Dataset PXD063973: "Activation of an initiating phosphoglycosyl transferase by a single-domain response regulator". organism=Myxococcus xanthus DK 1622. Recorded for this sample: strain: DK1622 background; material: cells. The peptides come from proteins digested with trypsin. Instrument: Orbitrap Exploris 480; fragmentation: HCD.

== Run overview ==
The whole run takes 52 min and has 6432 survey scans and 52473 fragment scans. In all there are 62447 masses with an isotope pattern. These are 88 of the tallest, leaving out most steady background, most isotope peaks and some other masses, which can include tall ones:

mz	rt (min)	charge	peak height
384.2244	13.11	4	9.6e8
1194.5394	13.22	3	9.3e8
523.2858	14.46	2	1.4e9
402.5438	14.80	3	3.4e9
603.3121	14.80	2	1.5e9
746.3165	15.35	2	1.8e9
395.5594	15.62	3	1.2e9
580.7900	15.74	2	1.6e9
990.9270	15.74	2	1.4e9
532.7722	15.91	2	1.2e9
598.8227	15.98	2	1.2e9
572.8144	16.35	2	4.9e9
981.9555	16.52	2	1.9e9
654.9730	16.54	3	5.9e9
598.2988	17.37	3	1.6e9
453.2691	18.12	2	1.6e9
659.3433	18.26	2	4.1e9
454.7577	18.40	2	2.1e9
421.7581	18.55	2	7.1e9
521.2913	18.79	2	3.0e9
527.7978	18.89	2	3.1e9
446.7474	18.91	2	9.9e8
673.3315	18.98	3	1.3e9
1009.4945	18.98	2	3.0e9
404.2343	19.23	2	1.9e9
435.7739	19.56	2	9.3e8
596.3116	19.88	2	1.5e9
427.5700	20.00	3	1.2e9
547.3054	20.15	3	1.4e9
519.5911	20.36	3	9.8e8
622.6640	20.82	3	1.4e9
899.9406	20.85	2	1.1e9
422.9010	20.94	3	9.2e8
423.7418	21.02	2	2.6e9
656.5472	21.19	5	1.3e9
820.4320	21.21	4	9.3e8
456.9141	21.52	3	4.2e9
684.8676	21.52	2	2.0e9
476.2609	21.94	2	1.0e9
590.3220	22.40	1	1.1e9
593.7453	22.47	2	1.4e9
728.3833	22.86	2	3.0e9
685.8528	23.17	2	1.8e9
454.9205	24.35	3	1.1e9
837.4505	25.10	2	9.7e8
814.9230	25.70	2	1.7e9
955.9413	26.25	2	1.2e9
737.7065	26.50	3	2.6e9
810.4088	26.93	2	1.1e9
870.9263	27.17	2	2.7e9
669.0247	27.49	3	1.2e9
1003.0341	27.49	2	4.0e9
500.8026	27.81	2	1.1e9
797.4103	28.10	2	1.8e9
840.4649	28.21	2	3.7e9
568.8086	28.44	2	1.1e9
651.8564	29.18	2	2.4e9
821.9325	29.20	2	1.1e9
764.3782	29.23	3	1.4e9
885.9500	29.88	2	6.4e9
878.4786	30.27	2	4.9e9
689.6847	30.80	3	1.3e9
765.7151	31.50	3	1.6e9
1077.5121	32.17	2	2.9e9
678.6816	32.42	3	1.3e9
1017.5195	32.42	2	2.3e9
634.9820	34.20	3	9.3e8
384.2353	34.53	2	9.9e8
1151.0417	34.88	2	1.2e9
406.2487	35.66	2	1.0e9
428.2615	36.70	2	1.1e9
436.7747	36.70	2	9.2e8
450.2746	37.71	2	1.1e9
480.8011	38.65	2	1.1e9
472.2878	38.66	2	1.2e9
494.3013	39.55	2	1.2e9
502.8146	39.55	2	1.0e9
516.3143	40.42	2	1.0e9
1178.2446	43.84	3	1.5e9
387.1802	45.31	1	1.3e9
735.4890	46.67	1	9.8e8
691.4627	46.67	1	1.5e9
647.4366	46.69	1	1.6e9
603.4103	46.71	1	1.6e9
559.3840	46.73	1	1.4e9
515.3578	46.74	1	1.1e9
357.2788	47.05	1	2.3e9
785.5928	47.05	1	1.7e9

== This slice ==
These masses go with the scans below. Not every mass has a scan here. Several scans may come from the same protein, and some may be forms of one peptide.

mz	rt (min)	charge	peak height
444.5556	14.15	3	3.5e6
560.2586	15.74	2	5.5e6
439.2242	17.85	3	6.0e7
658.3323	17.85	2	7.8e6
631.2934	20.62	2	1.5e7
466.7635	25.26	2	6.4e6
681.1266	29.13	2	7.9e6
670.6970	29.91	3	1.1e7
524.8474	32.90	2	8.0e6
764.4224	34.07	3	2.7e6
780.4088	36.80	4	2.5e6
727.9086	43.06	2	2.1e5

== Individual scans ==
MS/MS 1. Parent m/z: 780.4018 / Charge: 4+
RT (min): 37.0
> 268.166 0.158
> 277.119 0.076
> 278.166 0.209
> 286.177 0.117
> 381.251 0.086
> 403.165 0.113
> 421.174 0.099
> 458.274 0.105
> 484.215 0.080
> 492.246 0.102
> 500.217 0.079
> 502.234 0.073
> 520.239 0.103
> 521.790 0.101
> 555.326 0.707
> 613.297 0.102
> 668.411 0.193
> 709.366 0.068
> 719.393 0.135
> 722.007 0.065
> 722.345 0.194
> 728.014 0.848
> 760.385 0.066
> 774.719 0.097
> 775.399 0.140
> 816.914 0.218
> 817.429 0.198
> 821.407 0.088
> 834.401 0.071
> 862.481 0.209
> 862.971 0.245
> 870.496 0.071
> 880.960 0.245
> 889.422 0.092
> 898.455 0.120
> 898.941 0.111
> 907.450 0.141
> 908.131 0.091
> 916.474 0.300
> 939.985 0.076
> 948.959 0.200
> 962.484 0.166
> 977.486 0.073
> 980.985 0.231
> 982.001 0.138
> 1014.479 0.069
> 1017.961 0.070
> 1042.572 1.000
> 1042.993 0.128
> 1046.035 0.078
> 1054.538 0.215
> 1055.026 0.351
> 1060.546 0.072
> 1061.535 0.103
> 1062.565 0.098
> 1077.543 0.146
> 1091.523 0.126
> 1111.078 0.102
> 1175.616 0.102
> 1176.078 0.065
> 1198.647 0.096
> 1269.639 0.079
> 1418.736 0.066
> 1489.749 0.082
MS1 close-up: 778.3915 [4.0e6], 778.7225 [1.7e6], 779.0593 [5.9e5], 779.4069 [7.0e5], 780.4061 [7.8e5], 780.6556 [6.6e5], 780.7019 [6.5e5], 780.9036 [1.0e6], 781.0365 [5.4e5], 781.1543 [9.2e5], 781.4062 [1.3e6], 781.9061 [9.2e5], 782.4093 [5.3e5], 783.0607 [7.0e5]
Possible peptides: {"VVSLPSWELFEAQSQEYRDSVLPPSVR": "fairly high"}
Assignments: {"555.33": "y5", "916.47": "y16^2", "880.96": "y15^2", "980.99": "y17^2", "816.91": "y14^2", "1054.54": "y18^2", "278.17": "y5^2", "668.41": "y6", "268.17": "b3-H2O", "907.45": "y23^3", "898.46": "b8", "286.18": "b3", "403.17": "internal-SWE", "458.27": "y4", "613.30": "internal-PSWEL", "1111.08": "y19^2", "421.17": "internal-QEY", "381.25": "b4-H2O", "1269.64": "b11-H2O", "500.22": "internal-PSWE", "709.37": "y12^2"}

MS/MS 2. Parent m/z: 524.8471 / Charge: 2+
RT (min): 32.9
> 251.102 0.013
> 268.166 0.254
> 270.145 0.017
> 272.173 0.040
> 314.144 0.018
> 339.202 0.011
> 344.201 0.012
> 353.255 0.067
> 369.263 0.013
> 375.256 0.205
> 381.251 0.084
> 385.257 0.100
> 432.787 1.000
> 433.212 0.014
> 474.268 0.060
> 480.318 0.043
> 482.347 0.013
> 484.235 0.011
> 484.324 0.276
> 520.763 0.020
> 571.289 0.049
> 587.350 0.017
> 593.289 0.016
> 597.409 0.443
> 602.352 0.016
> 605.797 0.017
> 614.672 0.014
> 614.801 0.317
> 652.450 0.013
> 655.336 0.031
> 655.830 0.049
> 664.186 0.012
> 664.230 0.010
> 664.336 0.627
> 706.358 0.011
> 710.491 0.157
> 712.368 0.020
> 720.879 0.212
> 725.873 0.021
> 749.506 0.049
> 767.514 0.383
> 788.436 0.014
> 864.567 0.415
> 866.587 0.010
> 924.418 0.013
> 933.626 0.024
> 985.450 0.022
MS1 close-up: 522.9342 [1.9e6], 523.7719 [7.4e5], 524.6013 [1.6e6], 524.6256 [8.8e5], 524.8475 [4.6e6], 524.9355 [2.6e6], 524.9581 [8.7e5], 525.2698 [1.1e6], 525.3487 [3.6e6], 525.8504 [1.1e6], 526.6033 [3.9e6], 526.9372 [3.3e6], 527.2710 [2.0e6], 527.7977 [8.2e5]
Possible peptides: {"AIPGIIVLRP": "high"}
Assignments: {"432.79": "y8^2", "597.41": "y5", "864.57": "y8", "767.51": "y7", "484.32": "y4", "268.17": "internal-IPG", "710.49": "y6", "385.26": "y3", "381.25": "internal-IPGI", "480.32": "internal-PGIIV", "272.17": "y2", "933.63": "b9", "482.35": "internal-IVLR", "369.26": "internal-VLR", "339.20": "b4"}

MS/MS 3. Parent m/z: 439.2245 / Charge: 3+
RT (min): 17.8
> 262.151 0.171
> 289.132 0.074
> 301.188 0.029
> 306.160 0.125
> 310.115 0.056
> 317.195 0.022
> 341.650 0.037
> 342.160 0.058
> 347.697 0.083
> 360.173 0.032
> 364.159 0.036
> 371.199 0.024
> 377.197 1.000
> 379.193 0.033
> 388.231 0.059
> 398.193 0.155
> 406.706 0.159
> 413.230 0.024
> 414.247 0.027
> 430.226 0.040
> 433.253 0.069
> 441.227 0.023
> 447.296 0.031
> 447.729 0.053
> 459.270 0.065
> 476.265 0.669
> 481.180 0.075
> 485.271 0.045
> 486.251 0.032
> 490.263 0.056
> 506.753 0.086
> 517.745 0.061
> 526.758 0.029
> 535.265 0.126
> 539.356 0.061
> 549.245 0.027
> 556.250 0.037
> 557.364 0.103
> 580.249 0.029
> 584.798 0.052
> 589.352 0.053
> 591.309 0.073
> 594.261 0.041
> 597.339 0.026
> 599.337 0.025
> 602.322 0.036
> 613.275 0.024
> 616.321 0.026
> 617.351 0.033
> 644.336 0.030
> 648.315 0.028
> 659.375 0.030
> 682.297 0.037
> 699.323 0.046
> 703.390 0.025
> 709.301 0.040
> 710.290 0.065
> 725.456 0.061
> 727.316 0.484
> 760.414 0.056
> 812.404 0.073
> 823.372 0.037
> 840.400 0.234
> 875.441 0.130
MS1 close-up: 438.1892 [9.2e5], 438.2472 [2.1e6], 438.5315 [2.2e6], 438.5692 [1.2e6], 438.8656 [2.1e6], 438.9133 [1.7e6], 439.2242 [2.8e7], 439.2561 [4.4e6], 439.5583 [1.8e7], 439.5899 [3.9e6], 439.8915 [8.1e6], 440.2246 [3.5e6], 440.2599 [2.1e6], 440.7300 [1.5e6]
Possible peptides: {"FVGHDGNIVAMR": "high"}
Assignments: {"377.20": "y3", "476.27": "y4", "727.32": "b7", "840.40": "b8", "875.44": "y8", "535.27": "y10^2", "306.16": "y2", "506.75": "y9^2", "289.13": "y2-NH3", "812.40": "a8", "710.29": "b7-NH3", "310.12": "internal-GHD", "760.41": "y7", "589.35": "y5", "584.80": "y11^2", "699.32": "a7", "709.30": "b7-H2O", "556.25": "b5", "823.37": "b8-NH3", "364.16": "b7^2", "360.17": "y3-NH3", "703.39": "y6", "413.23": "a4", "613.28": "b6", "441.23": "b4"}

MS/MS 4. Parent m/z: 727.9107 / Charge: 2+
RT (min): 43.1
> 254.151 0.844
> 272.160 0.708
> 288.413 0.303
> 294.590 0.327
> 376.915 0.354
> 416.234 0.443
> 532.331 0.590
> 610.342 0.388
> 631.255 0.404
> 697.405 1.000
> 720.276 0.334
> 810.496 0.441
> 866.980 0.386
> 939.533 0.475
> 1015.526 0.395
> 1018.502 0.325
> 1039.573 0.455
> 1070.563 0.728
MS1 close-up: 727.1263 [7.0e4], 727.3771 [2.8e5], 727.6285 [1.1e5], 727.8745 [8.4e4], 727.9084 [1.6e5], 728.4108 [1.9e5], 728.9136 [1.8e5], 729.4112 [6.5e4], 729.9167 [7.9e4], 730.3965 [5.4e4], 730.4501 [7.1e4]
Possible peptides: {"LSALMELPAIHIF": "high"}
Assignments: {"697.41": "y6", "254.15": "b3-H2O", "1070.56": "y9", "272.16": "b3", "939.53": "y8", "1039.57": "b10", "416.23": "y3", "810.50": "y7"}

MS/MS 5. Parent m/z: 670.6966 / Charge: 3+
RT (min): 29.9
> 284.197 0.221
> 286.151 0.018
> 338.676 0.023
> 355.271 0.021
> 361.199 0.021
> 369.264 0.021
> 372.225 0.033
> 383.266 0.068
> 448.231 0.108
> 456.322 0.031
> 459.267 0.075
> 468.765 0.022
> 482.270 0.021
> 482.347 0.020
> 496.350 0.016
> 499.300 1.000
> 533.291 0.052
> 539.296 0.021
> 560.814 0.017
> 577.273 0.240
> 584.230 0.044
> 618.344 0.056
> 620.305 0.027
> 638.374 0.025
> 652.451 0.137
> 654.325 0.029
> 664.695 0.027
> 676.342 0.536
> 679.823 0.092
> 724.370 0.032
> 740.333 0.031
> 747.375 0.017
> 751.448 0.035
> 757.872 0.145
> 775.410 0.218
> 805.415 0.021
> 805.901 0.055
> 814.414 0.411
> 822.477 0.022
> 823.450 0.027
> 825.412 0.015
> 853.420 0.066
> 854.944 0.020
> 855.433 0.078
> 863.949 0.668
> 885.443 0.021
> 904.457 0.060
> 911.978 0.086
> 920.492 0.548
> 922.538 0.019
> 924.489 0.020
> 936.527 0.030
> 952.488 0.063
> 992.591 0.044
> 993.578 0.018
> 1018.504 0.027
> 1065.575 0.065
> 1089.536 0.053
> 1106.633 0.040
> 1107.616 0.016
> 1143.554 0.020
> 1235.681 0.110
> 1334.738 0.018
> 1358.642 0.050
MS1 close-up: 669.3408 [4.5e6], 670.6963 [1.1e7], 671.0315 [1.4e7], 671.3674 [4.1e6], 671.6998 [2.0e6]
Possible peptides: {"GIIVLRPGDANEVVESWR": "high"}
Assignments: {"863.95": "y15^2", "920.49": "y16^2", "676.34": "y5", "814.41": "y14^2", "577.27": "y4", "284.20": "b3", "775.41": "y6", "757.87": "y13^2", "652.45": "b6", "1235.68": "b12", "448.23": "y3", "679.82": "y12^2", "911.98": "y16-NH3^2", "855.43": "y15-NH3^2", "383.27": "b4", "904.46": "y7", "618.34": "b12^2", "805.90": "y14-NH3^2", "1089.54": "y9", "1358.64": "y12", "992.59": "b10", "584.23": "internal-PGDANE", "1106.63": "b11", "664.70": "p-H2O^3", "1018.50": "y8", "338.68": "y5^2", "361.20": "y2", "369.26": "internal-VLR", "355.27": "a4", "805.42": "y14-H2O^2", "482.35": "internal-IVLR", "854.94": "y15-H2O^2", "1334.74": "b13", "496.35": "b5"}

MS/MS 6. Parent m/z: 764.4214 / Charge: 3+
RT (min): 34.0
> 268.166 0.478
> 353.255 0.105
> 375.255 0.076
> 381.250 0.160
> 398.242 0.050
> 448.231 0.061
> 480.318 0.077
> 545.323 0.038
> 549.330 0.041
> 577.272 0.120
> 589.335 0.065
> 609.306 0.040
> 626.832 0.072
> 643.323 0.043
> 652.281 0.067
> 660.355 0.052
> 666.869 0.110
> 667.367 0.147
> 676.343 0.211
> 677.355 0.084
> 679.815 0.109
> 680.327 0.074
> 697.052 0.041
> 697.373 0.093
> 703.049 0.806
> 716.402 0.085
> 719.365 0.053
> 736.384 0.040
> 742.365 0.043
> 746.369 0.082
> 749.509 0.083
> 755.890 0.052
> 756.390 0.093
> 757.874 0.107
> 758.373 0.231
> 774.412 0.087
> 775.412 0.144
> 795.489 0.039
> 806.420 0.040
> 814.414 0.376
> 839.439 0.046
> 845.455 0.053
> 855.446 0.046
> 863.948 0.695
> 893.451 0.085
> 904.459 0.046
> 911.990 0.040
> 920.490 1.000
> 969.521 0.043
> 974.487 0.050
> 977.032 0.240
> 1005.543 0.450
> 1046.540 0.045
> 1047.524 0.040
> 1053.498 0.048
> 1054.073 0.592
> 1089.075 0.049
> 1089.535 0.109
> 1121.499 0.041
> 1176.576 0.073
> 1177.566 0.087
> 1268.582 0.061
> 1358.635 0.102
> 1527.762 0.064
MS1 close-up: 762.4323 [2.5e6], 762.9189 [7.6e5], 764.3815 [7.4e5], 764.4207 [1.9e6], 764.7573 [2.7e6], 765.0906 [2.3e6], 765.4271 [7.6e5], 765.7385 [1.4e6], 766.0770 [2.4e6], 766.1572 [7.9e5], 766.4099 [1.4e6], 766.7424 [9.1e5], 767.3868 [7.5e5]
Against scan 5, this peptide measures about 281.17 Da heavier. Shared peaks include that scan's y7, y9, y12, y12^2, y13^2, y14^2, y15^2 and y16^2.
Possible peptides: {"AIPGIIVLRPGDANEVVESWR": "high"}
Assignments: {"920.49": "y16^2", "703.05": "y19^3", "863.95": "y15^2", "1054.07": "y19^2", "268.17": "internal-IPG", "1005.54": "y18^2", "814.41": "y14^2", "977.03": "y17^2", "676.34": "y5", "381.25": "internal-IPGI", "775.41": "y6", "577.27": "y4", "679.82": "y12^2", "1089.54": "y9", "757.87": "y13^2", "1358.64": "y12", "480.32": "internal-PGIIV", "448.23": "y3", "904.46": "y7"}

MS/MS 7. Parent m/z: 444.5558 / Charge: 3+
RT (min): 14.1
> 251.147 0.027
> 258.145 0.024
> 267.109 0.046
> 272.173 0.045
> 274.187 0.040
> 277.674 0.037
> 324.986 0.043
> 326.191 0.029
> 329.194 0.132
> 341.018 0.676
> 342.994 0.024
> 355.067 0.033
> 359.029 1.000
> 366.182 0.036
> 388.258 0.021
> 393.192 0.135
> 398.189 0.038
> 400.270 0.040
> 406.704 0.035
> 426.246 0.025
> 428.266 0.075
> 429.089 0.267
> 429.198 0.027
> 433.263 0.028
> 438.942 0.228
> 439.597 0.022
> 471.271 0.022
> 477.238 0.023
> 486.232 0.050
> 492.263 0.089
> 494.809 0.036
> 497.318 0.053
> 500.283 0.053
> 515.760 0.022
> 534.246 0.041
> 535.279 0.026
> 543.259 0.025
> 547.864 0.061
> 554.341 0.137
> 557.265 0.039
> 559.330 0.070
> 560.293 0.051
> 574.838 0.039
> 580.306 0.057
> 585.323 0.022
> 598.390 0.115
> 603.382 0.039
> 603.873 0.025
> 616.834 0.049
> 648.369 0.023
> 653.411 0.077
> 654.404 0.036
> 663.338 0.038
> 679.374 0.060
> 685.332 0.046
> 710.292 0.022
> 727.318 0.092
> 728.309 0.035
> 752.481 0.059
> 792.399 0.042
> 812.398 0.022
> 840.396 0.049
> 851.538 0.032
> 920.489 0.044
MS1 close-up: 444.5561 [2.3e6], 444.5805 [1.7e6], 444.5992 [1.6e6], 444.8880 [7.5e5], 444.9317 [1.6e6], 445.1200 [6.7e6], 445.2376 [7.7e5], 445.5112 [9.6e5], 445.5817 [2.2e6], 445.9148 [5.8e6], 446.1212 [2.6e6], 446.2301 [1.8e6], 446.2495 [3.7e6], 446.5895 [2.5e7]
Compared with scan 3, the neutral mass is about 15.99 Da heavier. Shared peaks include that scan's b7 and b8. Moved by the same mass, divided by the ion's charge: that scan's y3 to 393.19, y4 to 492.26, y10^2 to 543.26.
Possible peptides: {"FVGHDGNIVAM(ox)R": "fairly high"}
Assignments: {"393.19": "y3", "329.19": "y3-CH4SO", "727.32": "b7", "492.26": "y4", "840.40": "b8", "534.25": "y10-H2O^2", "543.26": "y10^2", "710.29": "b7-NH3"}
Probably mixed in: TLEHVVVGPPRK, 3+, precursor 444.60. Ions: y4 497.32, y5 554.34, b5 580.31, y6 653.41, b6 679.37, y7 752.48

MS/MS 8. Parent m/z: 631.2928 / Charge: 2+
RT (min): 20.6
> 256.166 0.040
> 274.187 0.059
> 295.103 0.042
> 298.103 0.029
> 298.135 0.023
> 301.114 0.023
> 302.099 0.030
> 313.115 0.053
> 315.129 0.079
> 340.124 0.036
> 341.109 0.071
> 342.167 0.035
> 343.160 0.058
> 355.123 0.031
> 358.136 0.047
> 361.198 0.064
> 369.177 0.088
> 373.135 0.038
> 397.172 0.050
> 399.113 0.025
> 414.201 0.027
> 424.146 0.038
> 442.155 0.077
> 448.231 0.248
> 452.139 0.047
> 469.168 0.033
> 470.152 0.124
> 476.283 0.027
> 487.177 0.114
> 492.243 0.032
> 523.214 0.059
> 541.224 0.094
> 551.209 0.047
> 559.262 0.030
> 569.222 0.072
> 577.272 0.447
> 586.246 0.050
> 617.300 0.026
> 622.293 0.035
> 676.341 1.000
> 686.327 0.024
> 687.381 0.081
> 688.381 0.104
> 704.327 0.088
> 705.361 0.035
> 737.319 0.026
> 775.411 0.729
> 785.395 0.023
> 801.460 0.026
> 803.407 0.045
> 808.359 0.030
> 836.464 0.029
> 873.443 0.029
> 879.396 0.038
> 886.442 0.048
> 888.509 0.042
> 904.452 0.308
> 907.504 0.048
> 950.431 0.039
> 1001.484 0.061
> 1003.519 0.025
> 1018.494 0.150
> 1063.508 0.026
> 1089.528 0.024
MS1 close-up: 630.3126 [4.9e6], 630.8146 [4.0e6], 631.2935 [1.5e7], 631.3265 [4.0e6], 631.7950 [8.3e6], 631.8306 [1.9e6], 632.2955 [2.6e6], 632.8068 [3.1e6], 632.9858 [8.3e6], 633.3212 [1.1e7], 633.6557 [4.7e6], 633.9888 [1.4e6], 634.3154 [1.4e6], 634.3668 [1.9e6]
Relative to scan 5, this peptide measures about 748.50 Da lighter. Recurring here: that scan's y2, y3, y4, y5, y6, y7, y8 and y9. Moved by the same mass: scan 5's b11 to 358.14 (b4 here), b12 to 487.18 (b5 here), b13 to 586.25 (b6 here).
Possible peptides: {"GDANEVVESWR": "high"}
Assignments: {"676.34": "y5", "775.41": "y6", "577.27": "y4", "904.45": "y7", "448.23": "y3", "1018.49": "y8", "470.15": "b5-NH3", "487.18": "b5", "315.13": "internal-ANE", "569.22": "b6-NH3", "341.11": "b4-NH3", "361.20": "y2", "343.16": "internal-NEV", "586.25": "b6", "886.44": "y7-H2O", "358.14": "b4", "340.12": "b4-H2O", "622.29": "p-H2O^2", "469.17": "b5-H2O", "559.26": "y4-H2O", "414.20": "internal-ANEV", "1089.53": "y9", "301.11": "internal-DAN"}

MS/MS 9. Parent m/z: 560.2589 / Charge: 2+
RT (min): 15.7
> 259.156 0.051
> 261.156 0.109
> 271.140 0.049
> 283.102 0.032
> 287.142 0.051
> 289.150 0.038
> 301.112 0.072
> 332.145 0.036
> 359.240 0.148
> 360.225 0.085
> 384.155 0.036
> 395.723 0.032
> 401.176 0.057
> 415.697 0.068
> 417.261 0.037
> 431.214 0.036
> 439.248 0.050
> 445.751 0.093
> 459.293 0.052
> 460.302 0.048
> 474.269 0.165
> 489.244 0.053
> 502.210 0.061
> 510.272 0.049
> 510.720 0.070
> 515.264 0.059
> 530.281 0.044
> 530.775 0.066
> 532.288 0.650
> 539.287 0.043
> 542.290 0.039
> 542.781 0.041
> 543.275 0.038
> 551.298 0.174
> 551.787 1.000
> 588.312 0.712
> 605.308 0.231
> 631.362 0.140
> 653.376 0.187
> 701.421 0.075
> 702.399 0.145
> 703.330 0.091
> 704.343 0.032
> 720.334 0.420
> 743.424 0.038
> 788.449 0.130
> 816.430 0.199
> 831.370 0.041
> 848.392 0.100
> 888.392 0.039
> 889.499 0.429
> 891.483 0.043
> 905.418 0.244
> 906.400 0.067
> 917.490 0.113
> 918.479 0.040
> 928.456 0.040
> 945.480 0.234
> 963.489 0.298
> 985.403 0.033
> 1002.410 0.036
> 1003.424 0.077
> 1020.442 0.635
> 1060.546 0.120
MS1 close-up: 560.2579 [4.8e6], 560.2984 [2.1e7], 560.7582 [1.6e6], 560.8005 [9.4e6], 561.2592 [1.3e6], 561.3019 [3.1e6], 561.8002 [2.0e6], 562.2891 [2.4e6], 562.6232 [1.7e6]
Possible peptides: {"VN(deam)GQDMDLAR": "high"}
Assignments: {"1020.44": "y9", "720.33": "y6", "905.42": "y8", "605.31": "y5", "474.27": "y4", "359.24": "y3", "848.39": "y7", "1003.42": "y9-NH3", "301.11": "internal-N(deam)GQ", "510.72": "y9^2", "415.70": "y7-H2O^2", "502.21": "y9-NH3^2", "831.37": "y7-NH3", "888.39": "y8-NH3"}

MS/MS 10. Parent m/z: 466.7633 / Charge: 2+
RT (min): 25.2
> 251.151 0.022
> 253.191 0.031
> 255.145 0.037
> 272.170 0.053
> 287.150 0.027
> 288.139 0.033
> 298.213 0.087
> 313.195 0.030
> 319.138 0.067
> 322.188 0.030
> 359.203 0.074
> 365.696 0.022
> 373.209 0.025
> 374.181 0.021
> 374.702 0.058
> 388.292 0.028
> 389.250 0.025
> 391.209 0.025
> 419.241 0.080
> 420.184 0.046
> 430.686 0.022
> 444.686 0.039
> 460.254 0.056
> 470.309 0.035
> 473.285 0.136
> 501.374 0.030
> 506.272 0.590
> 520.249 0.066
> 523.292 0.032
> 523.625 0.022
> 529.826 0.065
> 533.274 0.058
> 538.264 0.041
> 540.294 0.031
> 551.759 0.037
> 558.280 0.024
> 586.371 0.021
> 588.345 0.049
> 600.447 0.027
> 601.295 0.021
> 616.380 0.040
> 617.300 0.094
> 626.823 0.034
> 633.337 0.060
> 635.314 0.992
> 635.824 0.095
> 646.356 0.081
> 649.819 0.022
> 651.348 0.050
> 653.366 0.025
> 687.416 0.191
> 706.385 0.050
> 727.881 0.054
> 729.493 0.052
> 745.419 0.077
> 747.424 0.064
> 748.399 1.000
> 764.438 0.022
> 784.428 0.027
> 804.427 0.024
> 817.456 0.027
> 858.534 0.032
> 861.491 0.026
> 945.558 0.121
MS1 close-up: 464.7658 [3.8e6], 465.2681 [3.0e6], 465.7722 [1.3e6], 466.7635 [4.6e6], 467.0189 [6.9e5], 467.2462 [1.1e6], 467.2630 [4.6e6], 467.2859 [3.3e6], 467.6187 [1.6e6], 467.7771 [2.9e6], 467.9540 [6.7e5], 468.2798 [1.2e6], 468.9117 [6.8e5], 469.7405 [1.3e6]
Possible peptides: {"ALLEM(ox)LAR": "very low"}
Assignments: {"748.40": "y6", "635.31": "y5", "506.27": "y4", "617.30": "y5-H2O", "298.21": "b3", "374.70": "y6^2", "861.49": "y7", "365.70": "y6-H2O^2"}

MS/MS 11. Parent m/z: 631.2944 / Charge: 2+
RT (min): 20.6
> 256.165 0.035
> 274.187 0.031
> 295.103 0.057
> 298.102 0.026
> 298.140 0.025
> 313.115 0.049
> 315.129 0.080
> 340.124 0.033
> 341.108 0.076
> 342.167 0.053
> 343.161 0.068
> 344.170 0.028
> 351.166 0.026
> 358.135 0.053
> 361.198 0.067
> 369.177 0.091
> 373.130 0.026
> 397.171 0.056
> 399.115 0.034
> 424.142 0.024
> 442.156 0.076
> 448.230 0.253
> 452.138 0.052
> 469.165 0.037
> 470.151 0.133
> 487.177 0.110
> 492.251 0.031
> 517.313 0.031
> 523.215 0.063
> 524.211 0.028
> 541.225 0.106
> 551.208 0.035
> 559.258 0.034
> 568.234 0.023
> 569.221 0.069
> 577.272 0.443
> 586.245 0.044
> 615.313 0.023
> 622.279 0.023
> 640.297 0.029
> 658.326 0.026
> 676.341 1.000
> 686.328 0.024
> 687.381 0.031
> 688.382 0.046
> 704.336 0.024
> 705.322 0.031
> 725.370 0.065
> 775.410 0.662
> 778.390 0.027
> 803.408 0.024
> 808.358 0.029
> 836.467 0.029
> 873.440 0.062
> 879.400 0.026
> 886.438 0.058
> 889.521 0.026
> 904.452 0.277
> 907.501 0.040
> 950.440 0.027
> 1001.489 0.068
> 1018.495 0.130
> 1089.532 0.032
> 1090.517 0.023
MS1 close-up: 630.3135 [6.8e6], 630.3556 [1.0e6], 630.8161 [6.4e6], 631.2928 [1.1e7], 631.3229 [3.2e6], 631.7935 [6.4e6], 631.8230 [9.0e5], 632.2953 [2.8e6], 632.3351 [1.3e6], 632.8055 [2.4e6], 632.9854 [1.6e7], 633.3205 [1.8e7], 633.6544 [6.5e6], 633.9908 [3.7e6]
Same precursor as scan 8 and at about the same time. Shared peaks include that scan's y2, y3, y4, y5, y6, y7, y8 and y9.
Possible peptides: {"GDANEVVESWR": "high"}
Assignments: {"676.34": "y5", "775.41": "y6", "577.27": "y4", "904.45": "y7", "448.23": "y3", "470.15": "b5-NH3", "1018.50": "y8", "487.18": "b5", "315.13": "internal-ANE", "341.11": "b4-NH3", "569.22": "b6-NH3", "343.16": "internal-NEV", "361.20": "y2", "886.44": "y7-H2O", "358.14": "b4", "586.25": "b6", "469.17": "b5-H2O", "559.26": "y4-H2O", "340.12": "b4-H2O", "1089.53": "y9", "344.17": "y2-NH3", "658.33": "y5-H2O", "568.23": "b6-H2O"}

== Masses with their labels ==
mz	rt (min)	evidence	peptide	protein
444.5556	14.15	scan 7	FVGHDGNIVAM(ox)R	tkt
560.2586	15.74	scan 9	VN(deam)GQDMDLAR	thrS
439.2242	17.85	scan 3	FVGHDGNIVAMR	tkt
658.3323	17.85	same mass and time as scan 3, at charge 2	FVGHDGNIVAMR	tkt
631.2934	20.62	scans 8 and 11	GDANEVVESWR	tkt
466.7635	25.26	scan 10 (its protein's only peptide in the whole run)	ALLEM(ox)LAR (only a guess)	PBS lyase (Q1D237), if the peptide is right (rests on one peptide)
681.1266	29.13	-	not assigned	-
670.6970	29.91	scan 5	GIIVLRPGDANEVVESWR	tkt
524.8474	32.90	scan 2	AIPGIIVLRP	tkt
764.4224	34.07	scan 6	AIPGIIVLRPGDANEVVESWR	tkt
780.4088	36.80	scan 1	VVSLPSWELFEAQSQEYRDSVLPPSVR	tkt
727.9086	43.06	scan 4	LSALMELPAIHIF	tkt

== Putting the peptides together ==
- Scans 1, 2, 3, 4, 5, 6, 7, 8 and 11: 7 peptides of Transketolase (tkt, Q1CVV7). These scans cover residues 462-474, 499-519, 597-623 and 639-650 of its 687 residues.